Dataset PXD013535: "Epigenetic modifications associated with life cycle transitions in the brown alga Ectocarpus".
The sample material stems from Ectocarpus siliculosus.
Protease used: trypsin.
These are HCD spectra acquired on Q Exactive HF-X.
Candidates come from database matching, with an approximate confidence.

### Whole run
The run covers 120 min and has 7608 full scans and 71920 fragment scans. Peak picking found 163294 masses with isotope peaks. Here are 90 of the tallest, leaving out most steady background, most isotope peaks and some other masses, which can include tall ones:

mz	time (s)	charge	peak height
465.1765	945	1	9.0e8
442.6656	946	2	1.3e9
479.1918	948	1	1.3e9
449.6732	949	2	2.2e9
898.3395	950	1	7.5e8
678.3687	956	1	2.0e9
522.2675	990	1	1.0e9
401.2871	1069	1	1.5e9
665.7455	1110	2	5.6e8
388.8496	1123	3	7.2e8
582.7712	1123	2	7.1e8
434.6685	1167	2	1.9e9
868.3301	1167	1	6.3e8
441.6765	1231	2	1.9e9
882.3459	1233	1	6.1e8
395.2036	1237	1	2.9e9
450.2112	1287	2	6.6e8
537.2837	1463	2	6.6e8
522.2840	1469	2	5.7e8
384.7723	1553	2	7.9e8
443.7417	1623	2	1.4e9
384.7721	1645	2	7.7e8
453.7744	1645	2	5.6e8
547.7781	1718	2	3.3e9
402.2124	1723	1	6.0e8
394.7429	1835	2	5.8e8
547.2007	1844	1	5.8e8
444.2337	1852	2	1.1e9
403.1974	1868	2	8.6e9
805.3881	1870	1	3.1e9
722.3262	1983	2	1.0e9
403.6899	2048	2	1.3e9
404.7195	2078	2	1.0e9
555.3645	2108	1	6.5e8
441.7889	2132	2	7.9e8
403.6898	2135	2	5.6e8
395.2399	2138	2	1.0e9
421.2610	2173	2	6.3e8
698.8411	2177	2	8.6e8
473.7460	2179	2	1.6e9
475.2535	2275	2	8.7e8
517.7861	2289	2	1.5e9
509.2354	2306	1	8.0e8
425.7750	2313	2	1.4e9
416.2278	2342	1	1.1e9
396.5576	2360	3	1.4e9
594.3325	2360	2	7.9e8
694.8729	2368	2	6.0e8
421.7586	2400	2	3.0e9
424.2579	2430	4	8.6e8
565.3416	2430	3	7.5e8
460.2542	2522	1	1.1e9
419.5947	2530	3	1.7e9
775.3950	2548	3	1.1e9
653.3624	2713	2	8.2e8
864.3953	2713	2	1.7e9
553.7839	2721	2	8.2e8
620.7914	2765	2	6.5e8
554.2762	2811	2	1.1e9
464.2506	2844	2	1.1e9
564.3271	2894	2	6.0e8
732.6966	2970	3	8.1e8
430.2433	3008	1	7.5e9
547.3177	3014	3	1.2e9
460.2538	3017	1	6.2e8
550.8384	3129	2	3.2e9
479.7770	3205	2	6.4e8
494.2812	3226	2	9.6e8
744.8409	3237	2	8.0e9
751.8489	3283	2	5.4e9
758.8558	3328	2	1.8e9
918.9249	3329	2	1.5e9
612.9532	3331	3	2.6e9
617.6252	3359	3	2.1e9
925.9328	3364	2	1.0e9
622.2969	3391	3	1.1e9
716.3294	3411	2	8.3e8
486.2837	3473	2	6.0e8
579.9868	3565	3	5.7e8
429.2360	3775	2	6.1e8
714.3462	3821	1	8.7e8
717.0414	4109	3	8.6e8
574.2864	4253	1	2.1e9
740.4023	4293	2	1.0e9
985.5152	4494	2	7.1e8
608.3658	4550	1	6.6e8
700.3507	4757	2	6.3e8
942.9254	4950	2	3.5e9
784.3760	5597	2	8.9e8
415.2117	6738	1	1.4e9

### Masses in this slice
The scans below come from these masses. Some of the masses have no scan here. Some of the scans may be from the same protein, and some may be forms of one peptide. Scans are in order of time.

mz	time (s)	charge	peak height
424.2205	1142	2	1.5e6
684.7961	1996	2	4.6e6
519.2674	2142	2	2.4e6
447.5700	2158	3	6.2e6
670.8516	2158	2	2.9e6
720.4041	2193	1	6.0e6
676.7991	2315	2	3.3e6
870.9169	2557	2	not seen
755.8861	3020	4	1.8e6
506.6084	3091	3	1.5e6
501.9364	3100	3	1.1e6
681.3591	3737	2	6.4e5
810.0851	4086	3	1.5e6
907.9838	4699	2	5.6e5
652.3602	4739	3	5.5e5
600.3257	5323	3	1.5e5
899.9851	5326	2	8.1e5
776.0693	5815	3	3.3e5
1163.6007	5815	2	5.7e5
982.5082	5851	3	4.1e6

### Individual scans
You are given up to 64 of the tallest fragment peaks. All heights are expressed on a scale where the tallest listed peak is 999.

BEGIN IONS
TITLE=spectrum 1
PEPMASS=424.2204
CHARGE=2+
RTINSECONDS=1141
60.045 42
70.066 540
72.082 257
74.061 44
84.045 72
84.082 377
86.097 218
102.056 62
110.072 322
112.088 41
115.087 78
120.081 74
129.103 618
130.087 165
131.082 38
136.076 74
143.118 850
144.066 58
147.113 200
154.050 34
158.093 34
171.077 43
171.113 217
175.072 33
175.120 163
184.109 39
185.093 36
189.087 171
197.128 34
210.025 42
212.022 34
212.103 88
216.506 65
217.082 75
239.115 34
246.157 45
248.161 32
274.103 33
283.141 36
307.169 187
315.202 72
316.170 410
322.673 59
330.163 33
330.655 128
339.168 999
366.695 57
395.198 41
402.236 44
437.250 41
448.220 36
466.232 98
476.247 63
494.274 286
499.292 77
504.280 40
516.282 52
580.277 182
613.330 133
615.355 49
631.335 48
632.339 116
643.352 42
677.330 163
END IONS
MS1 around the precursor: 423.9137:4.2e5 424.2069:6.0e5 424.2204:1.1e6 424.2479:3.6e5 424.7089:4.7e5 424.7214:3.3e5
Shortlist: {"AVPNAM[Oxidation]TK": 0.95}
Explained peaks: imm. P (70.066), imm. V (72.082), imm. T (74.061), imm. K-NH3 (84.082), y1-H2O (129.103), y1-NH3 (130.087), a2 (143.118), y1 (147.113), b2 (171.113), int PN-CO (184.109), int VP (197.128), int PN (212.103), y2 (248.161), int PNA (283.141), y6-CH4SO²⁺ (307.169), y6-H2O²⁺ (330.163), y6-NH3²⁺ (330.655), y6²⁺ (339.168), y3 (395.198), y4-H2O (448.220), y4 (466.232), y5-CH4SO (516.282), y5 (580.277), y6-CH4SO (613.330), y6 (677.330)
Looks chimeric with: RGISASAKPSPAK/3 at m/z 423.91, with y3 (315.202), y4 (402.236), y5 (499.292), b7 (643.352)

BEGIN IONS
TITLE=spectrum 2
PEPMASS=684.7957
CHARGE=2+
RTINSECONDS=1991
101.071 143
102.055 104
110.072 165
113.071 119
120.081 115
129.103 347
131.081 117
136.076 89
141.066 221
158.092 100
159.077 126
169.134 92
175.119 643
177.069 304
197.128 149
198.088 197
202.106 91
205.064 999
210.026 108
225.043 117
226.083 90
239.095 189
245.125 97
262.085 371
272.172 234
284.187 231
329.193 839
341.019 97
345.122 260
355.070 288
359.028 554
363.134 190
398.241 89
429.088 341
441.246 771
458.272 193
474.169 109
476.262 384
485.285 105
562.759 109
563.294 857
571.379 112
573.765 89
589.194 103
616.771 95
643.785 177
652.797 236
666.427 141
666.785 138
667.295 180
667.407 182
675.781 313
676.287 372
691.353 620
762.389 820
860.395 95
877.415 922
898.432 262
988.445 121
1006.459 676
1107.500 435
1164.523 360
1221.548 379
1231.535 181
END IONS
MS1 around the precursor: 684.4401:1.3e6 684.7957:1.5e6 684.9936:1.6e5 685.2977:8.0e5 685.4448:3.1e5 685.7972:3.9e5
Shortlist: {"M[Oxidation]GGTEDAQSFGPR": 0.99}
Explained peaks: imm. Q (101.071), imm. E (102.055), imm. F (120.081), int GT-CO (131.081), b2-CH4SO (141.066), y1-NH3 (158.092), int GT (159.077), y1 (175.119), a2 (177.069), b3-CH4SO (198.088), b2 (205.064), b3 (262.085), y2 (272.172), y3 (329.193), b4-H2O (345.122), b4 (363.134), b5-H2O (474.169), y4 (476.262), y5 (563.294), y11-H2O²⁺ (573.765), b6-H2O (589.194), precursor-CH4SO²⁺ (652.797), precursor-NH3²⁺ (676.287), y6 (691.353), y7 (762.389), y8-NH3 (860.395), y8 (877.415), y9-H2O (988.445), y9 (1006.459), y10 (1107.500), y11 (1164.523), y12 (1221.548)

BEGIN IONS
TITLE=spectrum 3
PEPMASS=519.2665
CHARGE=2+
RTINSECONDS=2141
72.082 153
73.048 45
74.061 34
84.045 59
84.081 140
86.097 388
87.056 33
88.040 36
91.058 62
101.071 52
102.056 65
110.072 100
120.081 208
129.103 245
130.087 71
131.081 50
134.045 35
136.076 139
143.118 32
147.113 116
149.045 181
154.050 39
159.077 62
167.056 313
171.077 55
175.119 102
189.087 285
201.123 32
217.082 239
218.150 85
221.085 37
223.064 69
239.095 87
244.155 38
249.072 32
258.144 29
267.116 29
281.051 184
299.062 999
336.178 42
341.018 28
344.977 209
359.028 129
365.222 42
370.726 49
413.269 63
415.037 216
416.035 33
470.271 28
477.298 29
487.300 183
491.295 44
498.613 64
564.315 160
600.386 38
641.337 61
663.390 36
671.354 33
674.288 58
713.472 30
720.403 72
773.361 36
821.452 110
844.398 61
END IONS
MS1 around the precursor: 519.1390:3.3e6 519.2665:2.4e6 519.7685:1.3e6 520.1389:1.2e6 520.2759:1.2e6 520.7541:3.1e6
Shortlist: {"SETGVGAAFAK": 0.99}
Explained peaks: imm. V (72.082), imm. T (74.061), imm. E-H2O (84.045), imm. K-NH3 (84.081), imm. E (102.056), imm. F (120.081), y1-H2O (129.103), y1-NH3 (130.087), y1 (147.113), a2 (189.087), y2-NH3 (201.123), b2 (217.082), y2 (218.150), int TGV (258.144), y3 (365.222), y6 (564.315), y8 (720.403), y9 (821.452)

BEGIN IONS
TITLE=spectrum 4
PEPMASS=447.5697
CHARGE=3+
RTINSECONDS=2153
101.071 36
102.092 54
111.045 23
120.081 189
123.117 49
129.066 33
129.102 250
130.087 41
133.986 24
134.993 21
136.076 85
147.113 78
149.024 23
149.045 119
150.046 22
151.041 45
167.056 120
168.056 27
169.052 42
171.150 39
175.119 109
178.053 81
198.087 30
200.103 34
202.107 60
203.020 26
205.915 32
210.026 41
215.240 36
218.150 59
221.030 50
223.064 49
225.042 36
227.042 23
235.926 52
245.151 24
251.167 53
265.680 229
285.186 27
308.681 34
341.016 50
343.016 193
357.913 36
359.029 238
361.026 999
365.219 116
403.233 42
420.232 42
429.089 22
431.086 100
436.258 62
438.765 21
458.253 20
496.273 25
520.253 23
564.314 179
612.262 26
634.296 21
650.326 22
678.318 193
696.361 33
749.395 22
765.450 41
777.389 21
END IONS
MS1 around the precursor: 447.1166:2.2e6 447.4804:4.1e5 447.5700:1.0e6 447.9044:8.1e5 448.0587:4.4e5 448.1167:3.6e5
Against scan 3, the neutral mass is about 303.17 Da heavier. The peaks in common include that scan's y1, y2, y3 and y6. Moved by the same mass: that scan's b2 to 520.253 (b4 here).
Shortlist: {"FRSETGVGAAFAK": 0.99}
Explained peaks: imm. F (120.081), y1-H2O (129.102), y1-NH3 (130.087), y1 (147.113), y2 (218.150), y3 (365.219), y4 (436.258), b4 (520.253), y6 (564.314), a6 (650.326), b6 (678.318), a7 (749.395), b7 (777.389)

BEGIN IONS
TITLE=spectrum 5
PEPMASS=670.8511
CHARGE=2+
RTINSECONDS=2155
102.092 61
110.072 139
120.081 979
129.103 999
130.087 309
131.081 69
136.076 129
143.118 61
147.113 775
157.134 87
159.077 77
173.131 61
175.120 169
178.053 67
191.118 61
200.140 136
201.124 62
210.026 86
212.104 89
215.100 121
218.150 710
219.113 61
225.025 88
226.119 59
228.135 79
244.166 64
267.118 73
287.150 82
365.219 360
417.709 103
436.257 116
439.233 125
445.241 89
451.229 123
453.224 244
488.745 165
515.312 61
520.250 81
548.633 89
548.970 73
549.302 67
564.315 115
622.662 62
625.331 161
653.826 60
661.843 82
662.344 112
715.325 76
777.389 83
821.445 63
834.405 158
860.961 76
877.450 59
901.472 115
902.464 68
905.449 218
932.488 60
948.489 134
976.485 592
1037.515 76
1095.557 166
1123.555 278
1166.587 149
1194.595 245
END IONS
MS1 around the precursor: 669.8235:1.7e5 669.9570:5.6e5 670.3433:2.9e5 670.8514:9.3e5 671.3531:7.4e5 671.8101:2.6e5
The same neutral mass as scan 4, at another charge and at about the same time. Shared peaks include that scan's b4, b7, y1, y2, y3, y4 and y6.
Shortlist: {"FRSETGVGAAFAK": 0.99}
Explained peaks: imm. F (120.081), y1-H2O (129.103), y1-NH3 (130.087), int TG-CO (131.081), y1 (147.113), int TG (159.077), int AF-CO (191.118), y2-H2O (200.140), y2-NH3 (201.124), y2 (218.150), int AF (219.113), int VGA (228.135), b2-NH3 (287.150), y3 (365.219), b8²⁺ (417.709), y4 (436.257), b9²⁺ (453.224), b10²⁺ (488.745), b4 (520.250), y6 (564.315), precursor-H2O²⁺ (661.843), precursor-NH3²⁺ (662.344), b7 (777.389), y9 (821.445), b8 (834.405), a9 (877.450), b9 (905.449), y10-H2O (932.488), a10 (948.489), b10 (976.485), y11 (1037.515), a11 (1095.557), b11 (1123.555), b12 (1194.595)

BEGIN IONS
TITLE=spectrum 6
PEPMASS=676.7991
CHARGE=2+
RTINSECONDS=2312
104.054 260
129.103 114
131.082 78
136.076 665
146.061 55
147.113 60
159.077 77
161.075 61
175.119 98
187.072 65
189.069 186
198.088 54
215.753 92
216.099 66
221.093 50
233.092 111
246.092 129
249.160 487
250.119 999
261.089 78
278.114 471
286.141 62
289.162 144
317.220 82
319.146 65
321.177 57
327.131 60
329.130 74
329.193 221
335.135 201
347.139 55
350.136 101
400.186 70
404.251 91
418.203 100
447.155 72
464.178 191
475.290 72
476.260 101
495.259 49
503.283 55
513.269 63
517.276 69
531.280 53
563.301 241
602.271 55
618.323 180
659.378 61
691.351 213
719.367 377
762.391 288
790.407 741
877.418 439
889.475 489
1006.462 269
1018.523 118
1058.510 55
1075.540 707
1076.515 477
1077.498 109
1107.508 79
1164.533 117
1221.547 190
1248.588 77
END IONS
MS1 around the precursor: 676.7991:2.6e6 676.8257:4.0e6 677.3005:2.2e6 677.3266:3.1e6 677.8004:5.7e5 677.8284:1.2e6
Relative to scan 2, the neutral mass is about 15.99 Da lighter. Recurring here: that scan's y5, y6, y7, y8, y9, y10, y11 and y12. Shifted by that mass: that scan's b2 to 189.069, b3 to 246.092, b4 to 347.139.
Shortlist: {"MGGTEDAQSFGPR": 0.99}
Explained peaks: imm. M (104.054), a2 (161.075), y1 (175.119), b2 (189.069), int GGT-H2O (198.088), int GGT (216.099), b3 (246.092), a4 (319.146), b4-H2O (329.130), y3 (329.193), b4 (347.139), y4 (476.260), y5 (563.301), y12-H2O²⁺ (602.271), y6 (691.351), y7 (762.391), y8 (877.418), y9 (1006.462), y10 (1107.508), y11 (1164.533), y12 (1221.547)

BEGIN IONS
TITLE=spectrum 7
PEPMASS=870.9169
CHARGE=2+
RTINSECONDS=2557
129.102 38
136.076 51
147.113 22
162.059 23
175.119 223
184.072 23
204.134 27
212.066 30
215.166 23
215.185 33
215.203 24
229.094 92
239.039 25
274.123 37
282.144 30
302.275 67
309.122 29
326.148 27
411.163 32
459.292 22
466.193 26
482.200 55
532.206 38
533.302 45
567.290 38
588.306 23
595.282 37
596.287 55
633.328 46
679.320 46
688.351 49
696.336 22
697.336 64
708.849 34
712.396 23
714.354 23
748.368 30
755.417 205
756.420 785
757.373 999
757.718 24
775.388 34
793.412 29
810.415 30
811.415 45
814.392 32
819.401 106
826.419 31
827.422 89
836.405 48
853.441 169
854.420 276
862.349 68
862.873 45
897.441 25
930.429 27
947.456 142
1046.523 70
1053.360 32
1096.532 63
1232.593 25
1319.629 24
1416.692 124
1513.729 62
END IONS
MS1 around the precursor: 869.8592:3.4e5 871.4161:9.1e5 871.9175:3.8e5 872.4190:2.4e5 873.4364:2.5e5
Shortlist: {"LC[Carbamidomethyl]EEIAQDHADALAGK": 0.70, "another sequence or form": 0.30}
Explained peaks: y1-H2O (129.102), y1 (147.113), y2 (204.134), b2 (274.123), y5 (459.292), b4 (532.206), y9 (897.441), y11 (1096.532)

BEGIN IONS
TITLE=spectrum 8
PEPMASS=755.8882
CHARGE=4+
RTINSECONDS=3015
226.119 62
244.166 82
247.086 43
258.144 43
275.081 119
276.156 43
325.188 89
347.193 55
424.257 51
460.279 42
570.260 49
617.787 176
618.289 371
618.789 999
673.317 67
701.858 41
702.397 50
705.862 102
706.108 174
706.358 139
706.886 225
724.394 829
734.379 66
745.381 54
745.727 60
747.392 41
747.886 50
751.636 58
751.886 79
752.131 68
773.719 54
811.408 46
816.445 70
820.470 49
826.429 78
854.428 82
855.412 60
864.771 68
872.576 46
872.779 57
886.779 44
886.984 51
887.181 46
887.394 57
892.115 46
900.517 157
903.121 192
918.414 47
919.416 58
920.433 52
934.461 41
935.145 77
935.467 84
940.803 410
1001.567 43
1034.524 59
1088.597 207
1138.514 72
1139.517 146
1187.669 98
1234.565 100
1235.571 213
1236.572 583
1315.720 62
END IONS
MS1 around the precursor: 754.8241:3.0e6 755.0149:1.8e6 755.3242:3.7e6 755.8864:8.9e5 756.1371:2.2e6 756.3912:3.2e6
Shortlist: {"SILDDKDQDREDRTPLVAHNLEIAEK": 0.90}
Explained peaks: y2-H2O (258.144), y2 (276.156), y3 (347.193), y4 (460.279), y6 (702.397), y24⁴⁺ (705.862), y24⁴⁺+i (706.108), y24⁴⁺+2i (706.358), y19³⁺ (745.381), precursor-NH3⁴⁺ (751.636), precursor-NH3⁴⁺+i (751.886), precursor-NH3⁴⁺+2i (752.131), b20³⁺ (773.719), b21³⁺ (811.408), y7 (816.445), y21³⁺ (826.429), b22³⁺ (854.428), y22³⁺ (864.771), b23³⁺ (892.115), y23³⁺ (903.121), y24³⁺ (940.803), b18²⁺ (1034.524), y12-H2O (1315.720)

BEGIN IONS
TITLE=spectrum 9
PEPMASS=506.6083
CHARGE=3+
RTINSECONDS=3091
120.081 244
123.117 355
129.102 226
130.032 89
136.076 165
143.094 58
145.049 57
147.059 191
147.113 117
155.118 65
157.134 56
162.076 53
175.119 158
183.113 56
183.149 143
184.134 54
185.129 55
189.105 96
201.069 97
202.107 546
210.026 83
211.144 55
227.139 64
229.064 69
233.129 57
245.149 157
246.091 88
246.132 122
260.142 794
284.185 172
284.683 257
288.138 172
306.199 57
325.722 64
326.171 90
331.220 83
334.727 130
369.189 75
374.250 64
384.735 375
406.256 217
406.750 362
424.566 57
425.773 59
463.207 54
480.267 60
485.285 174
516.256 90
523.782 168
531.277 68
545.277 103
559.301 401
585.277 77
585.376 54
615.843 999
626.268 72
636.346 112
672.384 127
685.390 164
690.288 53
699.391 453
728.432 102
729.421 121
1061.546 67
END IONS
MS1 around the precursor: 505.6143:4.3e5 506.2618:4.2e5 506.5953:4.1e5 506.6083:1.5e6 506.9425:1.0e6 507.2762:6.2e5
Shortlist: {"C[Propionamide]ILASGLSLEERR": 0.90}
Explained peaks: a1 (147.059), y1 (175.119), a2 (260.142), b2 (288.138), y2 (331.220), y8²⁺ (480.267), y9²⁺ (523.782), y11²⁺ (615.843), y12²⁺ (672.384)

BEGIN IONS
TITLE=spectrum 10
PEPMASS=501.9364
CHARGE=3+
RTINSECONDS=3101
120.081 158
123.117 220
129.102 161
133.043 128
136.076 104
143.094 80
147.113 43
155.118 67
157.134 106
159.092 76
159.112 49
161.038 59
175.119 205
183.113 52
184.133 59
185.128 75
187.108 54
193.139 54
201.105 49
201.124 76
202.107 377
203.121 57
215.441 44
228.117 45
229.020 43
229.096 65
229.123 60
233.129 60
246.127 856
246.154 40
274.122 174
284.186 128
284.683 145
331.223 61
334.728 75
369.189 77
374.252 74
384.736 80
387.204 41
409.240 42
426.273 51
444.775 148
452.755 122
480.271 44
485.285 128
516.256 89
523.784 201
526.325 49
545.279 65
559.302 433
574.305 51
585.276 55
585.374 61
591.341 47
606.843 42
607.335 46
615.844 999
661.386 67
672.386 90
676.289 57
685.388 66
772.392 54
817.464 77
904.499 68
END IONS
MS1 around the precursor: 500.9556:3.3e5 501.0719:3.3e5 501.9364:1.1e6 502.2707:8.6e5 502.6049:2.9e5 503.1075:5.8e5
Relative to scan 9, the neutral mass is about 14.02 Da lighter. Shared peaks include that scan's y1, y2, y8²⁺, y9²⁺, y11²⁺ and y12²⁺. Shifted by that mass: that scan's b2 to 274.122.
Shortlist: {"C[Carbamidomethyl]ILASGLSLEERR": 0.99}
Explained peaks: a1 (133.043), int LA-CO (157.134), y1 (175.119), int LS-H2O (183.113), int LA (185.128), int LS (201.124), a2 (246.127), b2 (274.122), y2 (331.223), b3 (387.204), y8²⁺ (480.271), y9²⁺ (523.784), b5 (545.279), y10²⁺ (559.302), y11-H2O²⁺ (606.843), y11-NH3²⁺ (607.335), y11²⁺ (615.844), y12²⁺ (672.386), y6-NH3 (772.392)

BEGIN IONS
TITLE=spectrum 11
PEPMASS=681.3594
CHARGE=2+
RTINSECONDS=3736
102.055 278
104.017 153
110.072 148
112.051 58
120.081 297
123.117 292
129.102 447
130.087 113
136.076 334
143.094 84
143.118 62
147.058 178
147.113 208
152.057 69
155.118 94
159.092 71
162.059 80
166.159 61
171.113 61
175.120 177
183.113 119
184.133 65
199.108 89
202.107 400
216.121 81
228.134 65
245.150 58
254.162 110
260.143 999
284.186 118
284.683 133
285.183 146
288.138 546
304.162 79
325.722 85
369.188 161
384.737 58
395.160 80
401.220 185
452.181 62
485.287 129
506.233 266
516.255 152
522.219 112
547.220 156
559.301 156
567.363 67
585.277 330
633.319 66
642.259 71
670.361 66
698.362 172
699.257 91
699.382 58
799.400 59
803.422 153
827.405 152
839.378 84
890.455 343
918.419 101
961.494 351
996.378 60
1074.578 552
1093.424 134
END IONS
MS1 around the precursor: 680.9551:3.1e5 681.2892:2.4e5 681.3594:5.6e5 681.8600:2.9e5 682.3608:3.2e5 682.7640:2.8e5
Shortlist: {"C[Propionamide]ILASGLSLEER": 0.70, "another sequence or form": 0.30}
Explained peaks: imm. E (102.055), a1 (147.058), y1 (175.120), a2 (260.143), b2 (288.138), y2 (304.162), b3 (401.220), y5 (633.319), y7 (803.422), y8 (890.455), y9 (961.494), y10 (1074.578)

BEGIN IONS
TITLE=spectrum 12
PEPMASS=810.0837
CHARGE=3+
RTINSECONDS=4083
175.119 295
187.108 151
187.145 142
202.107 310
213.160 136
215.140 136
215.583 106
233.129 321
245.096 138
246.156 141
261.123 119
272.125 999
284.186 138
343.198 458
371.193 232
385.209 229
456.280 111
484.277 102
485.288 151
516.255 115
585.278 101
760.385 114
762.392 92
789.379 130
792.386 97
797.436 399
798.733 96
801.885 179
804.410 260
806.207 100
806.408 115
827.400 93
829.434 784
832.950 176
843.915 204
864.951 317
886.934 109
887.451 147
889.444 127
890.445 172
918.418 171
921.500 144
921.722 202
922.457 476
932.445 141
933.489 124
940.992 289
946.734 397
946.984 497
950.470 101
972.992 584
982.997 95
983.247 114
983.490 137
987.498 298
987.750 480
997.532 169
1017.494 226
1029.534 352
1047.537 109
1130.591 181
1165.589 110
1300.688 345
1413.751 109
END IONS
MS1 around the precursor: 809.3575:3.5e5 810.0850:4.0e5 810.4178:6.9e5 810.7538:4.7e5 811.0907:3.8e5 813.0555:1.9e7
Shortlist: {"VGDVLTDAPM[Oxidation]IGLLQEKQEEAR": 0.99}
Explained peaks: y1 (175.119), y2 (246.156), b3 (272.125), a4 (343.198), b4 (371.193), int GDVL (385.209), a5 (456.280), b5 (484.277), y6 (760.385), y14-CH4SO²⁺ (797.436), precursor-NH3³⁺ (804.410), y14²⁺ (829.434), y15-CH4SO²⁺ (832.950), y15²⁺ (864.951), y7 (889.444), y16²⁺ (922.457), y17-CH4SO²⁺ (940.992), y17²⁺ (972.992), y18-CH4SO²⁺ (997.532), y8 (1017.494), y18²⁺ (1029.534), y9 (1130.591), y11 (1300.688), y12 (1413.751)

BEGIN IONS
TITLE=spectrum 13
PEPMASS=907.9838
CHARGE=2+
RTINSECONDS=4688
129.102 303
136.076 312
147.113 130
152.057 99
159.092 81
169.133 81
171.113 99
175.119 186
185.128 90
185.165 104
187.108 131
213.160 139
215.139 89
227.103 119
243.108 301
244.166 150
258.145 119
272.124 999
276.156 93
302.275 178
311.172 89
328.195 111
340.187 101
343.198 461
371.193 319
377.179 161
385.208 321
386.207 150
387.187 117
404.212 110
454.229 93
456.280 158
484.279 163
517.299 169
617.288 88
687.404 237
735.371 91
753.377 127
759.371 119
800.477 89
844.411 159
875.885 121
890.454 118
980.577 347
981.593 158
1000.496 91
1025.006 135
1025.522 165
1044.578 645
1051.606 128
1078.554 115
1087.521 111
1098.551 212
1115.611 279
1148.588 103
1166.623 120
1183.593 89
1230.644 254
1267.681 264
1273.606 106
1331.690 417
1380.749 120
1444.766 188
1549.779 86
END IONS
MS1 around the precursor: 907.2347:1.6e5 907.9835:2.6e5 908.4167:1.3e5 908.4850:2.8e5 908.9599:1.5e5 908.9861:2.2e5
Relative to scan 12, the neutral mass is about 613.28 Da lighter. Recurring here: that scan's b3, b4 and b5. Shifted by that mass: that scan's y6 to 147.113 (y1 here), y8 to 404.212 (y3 here), y11 to 687.404 (y6 here).
Shortlist: {"VGDVLTDAPM[Oxidation]IGLLQEK": 0.99}
Explained peaks: a2 (129.102), y1 (147.113), int IG (171.113), int VL-CO (185.165), int VL (213.160), int LT (215.139), y2-H2O (258.145), b3 (272.124), y2 (276.156), a4 (343.198), b4 (371.193), int GDVL (385.208), y3-H2O (386.207), y3-NH3 (387.187), y3 (404.212), a5 (456.280), b5 (484.279), y4 (517.299), y6 (687.404), b8-H2O (753.377), y9-CH4SO (980.577), y9 (1044.578), y10 (1115.611), y11 (1230.644), y12 (1331.690), y13 (1444.766)

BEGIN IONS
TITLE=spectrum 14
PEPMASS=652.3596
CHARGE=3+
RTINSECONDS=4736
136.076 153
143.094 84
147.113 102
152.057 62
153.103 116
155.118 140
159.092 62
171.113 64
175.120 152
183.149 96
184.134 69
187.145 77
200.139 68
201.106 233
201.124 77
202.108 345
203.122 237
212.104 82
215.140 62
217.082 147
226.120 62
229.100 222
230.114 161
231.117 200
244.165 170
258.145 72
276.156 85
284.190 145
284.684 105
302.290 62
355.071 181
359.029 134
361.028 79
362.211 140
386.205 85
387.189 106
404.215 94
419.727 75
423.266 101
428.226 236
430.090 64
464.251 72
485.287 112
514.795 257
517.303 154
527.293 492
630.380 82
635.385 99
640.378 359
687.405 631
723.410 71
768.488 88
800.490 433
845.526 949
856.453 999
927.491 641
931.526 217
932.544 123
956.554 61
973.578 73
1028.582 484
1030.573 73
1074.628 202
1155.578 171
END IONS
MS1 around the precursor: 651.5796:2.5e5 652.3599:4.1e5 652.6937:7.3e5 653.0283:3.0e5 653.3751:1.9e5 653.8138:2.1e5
Against scan 13, this peptide measures about 140.10 Da heavier. The peaks in common include that scan's y1, y2, y3, y4 and y6.
Shortlist: {"RVGDVLTDAPMIGLLQEK": 0.99}
Explained peaks: y1 (147.113), int IG (171.113), int LT-CO (187.145), int PM-CO (201.106), int LT (215.140), int TD (217.082), int PM (229.100), y2-H2O (258.145), y2 (276.156), b7-H2O²⁺ (362.211), y3-H2O (386.205), y3-NH3 (387.189), y3 (404.215), b8-H2O²⁺ (419.727), b4 (428.226), b9²⁺ (464.251), y9²⁺ (514.795), y4 (517.303), b5 (527.293), y5 (630.380), b6 (640.378), y6 (687.405), b7-H2O (723.410), y7 (800.490), b8 (856.453), b9 (927.491), y8 (931.526), y9 (1028.582), b11 (1155.578)
Looks chimeric with: VMTQPISLIFR/2 at m/z 652.87, with y1 (175.120), b2 (231.117), y5 (635.385), y7 (845.526), y8 (973.578), y9 (1074.628)

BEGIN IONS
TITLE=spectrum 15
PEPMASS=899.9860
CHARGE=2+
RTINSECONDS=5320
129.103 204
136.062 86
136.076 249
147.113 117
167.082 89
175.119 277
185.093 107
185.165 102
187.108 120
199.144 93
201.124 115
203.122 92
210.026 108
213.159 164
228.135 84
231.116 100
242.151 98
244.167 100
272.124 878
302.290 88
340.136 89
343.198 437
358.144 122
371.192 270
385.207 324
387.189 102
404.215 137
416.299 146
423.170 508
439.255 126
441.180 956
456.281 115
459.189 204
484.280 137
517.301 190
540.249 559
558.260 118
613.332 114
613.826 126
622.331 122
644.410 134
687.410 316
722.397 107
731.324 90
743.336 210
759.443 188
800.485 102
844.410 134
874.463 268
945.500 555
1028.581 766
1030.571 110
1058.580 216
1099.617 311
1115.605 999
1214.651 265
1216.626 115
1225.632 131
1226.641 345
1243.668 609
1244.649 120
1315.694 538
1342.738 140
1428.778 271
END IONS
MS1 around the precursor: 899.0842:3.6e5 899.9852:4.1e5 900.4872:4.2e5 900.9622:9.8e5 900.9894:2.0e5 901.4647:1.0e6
Compared with scan 13, the neutral mass is about 16.00 Da lighter. The peaks in common include that scan's b3, b4, b5, y1, y3, y4 and y6. Shifted by that mass: that scan's y9 to 1028.581, y10 to 1099.617, y11 to 1214.651, y12 to 1315.694, y13 to 1428.778.
Shortlist: {"VGDVLTDAPMIGLLQEK": 0.99}
Explained peaks: a2 (129.103), y1 (147.113), b3 (272.124), a4 (343.198), b4 (371.192), int GDVL (385.207), y3-NH3 (387.189), y3 (404.215), a5 (456.281), b5 (484.280), y4 (517.301), y6 (687.410), y7 (800.485), y9 (1028.581), y10 (1099.617), y11 (1214.651), y12 (1315.694), y13 (1428.778)

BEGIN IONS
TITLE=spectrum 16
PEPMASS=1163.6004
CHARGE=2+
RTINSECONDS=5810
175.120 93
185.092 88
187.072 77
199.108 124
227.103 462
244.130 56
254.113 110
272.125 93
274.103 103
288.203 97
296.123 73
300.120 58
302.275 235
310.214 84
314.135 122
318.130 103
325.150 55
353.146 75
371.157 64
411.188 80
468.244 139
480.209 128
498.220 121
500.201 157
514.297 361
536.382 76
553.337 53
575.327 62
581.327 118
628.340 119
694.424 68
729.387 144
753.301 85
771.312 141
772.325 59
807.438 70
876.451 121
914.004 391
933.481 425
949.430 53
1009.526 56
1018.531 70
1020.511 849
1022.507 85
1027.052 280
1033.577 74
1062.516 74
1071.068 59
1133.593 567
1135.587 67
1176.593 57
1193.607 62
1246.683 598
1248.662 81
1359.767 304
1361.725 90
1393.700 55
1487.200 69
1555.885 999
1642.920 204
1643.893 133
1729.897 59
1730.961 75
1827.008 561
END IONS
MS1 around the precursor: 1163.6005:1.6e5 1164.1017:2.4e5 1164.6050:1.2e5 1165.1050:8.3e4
Shortlist: {"DASPEPSSPVILISGFTNPELR": 0.99}
Explained peaks: y1 (175.120), int SP (185.092), b2 (187.072), int PE-CO (199.108), int PE (227.103), int PSS-H2O (254.113), int PSS (272.125), b3 (274.103), y2 (288.203), int SPE-H2O (296.123), int PVI (310.214), int SPE (314.135), b4-H2O (353.146), b4 (371.157), int SPEP (411.188), int PSSPV (468.244), int PEPSS (498.220), b5 (500.201), y4 (514.297), int PVILI (536.382), int PSSPVI (581.327), y5 (628.340), y6 (729.387), b8-H2O (753.301), b8 (771.312), y7 (876.451), y17²⁺ (914.004), y8 (933.481), b10-H2O (949.430), y19-NH3²⁺ (1018.531), y9 (1020.511), y19²⁺ (1027.052), b11-H2O (1062.516), y10 (1133.593), b12 (1193.607), y11 (1246.683), y12 (1359.767), b14 (1393.700), y14 (1555.885), y15 (1642.920), y17 (1827.008)

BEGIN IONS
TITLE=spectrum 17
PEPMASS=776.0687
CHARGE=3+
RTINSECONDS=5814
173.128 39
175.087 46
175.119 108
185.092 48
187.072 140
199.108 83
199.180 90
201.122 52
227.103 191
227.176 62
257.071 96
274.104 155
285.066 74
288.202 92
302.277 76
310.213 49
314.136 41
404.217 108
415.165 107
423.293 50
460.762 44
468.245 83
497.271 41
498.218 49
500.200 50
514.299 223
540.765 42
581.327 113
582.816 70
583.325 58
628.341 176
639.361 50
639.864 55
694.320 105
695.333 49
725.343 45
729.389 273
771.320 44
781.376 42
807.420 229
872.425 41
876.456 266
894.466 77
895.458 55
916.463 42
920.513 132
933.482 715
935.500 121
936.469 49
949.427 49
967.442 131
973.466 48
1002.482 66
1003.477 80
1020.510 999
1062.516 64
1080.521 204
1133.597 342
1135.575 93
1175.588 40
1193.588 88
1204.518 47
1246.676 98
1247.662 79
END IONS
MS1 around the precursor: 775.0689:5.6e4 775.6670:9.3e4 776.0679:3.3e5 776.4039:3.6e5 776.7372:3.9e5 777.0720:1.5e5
Same neutral mass as scan 16, in a different charge state and at about the same time. Shared peaks include scan 16's y4, y5, y6, y7, y8, y9, y10 and y11.
Shortlist: {"DASPEPSSPVILISGFTNPELR": 0.99}
Explained peaks: int IS-CO (173.128), y1 (175.119), int SP (185.092), b2 (187.072), int PE-CO (199.108), int IL-CO (199.180), int IS (201.122), int PE (227.103), int IL (227.176), b3 (274.104), y2 (288.202), int PVI (310.213), int SPE (314.136), int PSSPV (468.245), y4-NH3 (497.271), int PEPSS (498.218), b5 (500.200), y4 (514.299), int PSSPVI (581.327), y5 (628.341), y6 (729.389), b8 (771.320), y7 (876.456), y8-NH3 (916.463), y8 (933.482), b10-H2O (949.427), b10 (967.442), y9-NH3 (1003.477), y9 (1020.510), b11-H2O (1062.516), b11 (1080.521), y10 (1133.597), b12-H2O (1175.588), y11 (1246.676)

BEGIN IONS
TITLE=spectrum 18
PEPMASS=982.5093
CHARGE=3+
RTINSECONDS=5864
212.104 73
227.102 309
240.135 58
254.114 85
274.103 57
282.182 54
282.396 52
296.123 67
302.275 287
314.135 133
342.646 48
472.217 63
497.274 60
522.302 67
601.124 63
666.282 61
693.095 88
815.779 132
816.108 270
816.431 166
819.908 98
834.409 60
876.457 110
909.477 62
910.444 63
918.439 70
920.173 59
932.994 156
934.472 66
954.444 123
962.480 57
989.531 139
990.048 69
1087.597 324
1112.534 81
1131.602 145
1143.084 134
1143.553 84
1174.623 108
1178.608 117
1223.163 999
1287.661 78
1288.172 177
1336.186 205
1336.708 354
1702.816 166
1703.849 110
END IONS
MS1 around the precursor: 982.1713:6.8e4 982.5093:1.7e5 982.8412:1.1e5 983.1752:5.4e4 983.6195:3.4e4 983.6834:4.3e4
Shortlist: {"DASPEPSSPVILISGFTNPELRDFVTR at M+1": 0.90}
Explained peaks: b3 (274.103), int SPE-H2O (296.123), int SPE (314.135), y4 (522.302), b7-H2O (666.282), y14²⁺ (819.908), y15²⁺ (876.457), y16²⁺ (932.994), y17²⁺ (989.531), y19²⁺ (1087.597), y21²⁺ (1174.623), y22²⁺ (1223.163), y23²⁺ (1287.661), y23²⁺+i (1288.172), y24²⁺ (1336.186)

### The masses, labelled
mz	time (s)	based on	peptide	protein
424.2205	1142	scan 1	AVPNAM[Oxidation]TK	Uncharacterized protein (D8LIT4)
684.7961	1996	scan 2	M[Oxidation]GGTEDAQSFGPR	Uncharacterized protein (D8LIT4)
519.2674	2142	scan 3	SETGVGAAFAK	Uncharacterized protein (D8LIT4)
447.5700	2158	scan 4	FRSETGVGAAFAK	Uncharacterized protein (D8LIT4)
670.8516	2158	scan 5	FRSETGVGAAFAK	Uncharacterized protein (D8LIT4)
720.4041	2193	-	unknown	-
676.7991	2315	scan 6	MGGTEDAQSFGPR	Uncharacterized protein (D8LIT4)
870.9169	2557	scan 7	LC[Carbamidomethyl]EEIAQDHADALAGK (uncertain)	Uncharacterized protein (D8LIT4), if the peptide is right
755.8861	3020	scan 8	SILDDKDQDREDRTPLVAHNLEIAEK	Uncharacterized protein (D8LIT4)
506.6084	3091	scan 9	C[Propionamide]ILASGLSLEERR	Uncharacterized protein (D8LIT4)
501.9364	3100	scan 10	C[Carbamidomethyl]ILASGLSLEERR	Uncharacterized protein (D8LIT4)
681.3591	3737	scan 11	C[Propionamide]ILASGLSLEER (uncertain)	Uncharacterized protein (D8LIT4), if the peptide is right
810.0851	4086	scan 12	VGDVLTDAPM[Oxidation]IGLLQEKQEEAR	Uncharacterized protein (D8LIT4)
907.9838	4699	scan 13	VGDVLTDAPM[Oxidation]IGLLQEK	Uncharacterized protein (D8LIT4)
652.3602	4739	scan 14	RVGDVLTDAPMIGLLQEK	Uncharacterized protein (D8LIT4)
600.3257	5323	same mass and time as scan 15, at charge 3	VGDVLTDAPMIGLLQEK	Uncharacterized protein (D8LIT4)
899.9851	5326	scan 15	VGDVLTDAPMIGLLQEK	Uncharacterized protein (D8LIT4)
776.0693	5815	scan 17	DASPEPSSPVILISGFTNPELR	Uncharacterized protein (D8LIT4)
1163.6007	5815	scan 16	DASPEPSSPVILISGFTNPELR	Uncharacterized protein (D8LIT4)
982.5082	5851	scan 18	DASPEPSSPVILISGFTNPELRDFVTR at M+1	Uncharacterized protein (D8LIT4)

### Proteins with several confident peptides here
- Scans 1, 2, 3, 4, 5, 6, 8, 9, 10, 12, 13, 14, 15, 16, 17 and 18: 11 peptides of Uncharacterized protein (Esi_0023_0016, D8LIT4). These scans cover residues 1-26 and 30-126 of its 152 residues. Scans 7 and 11 may belong here too.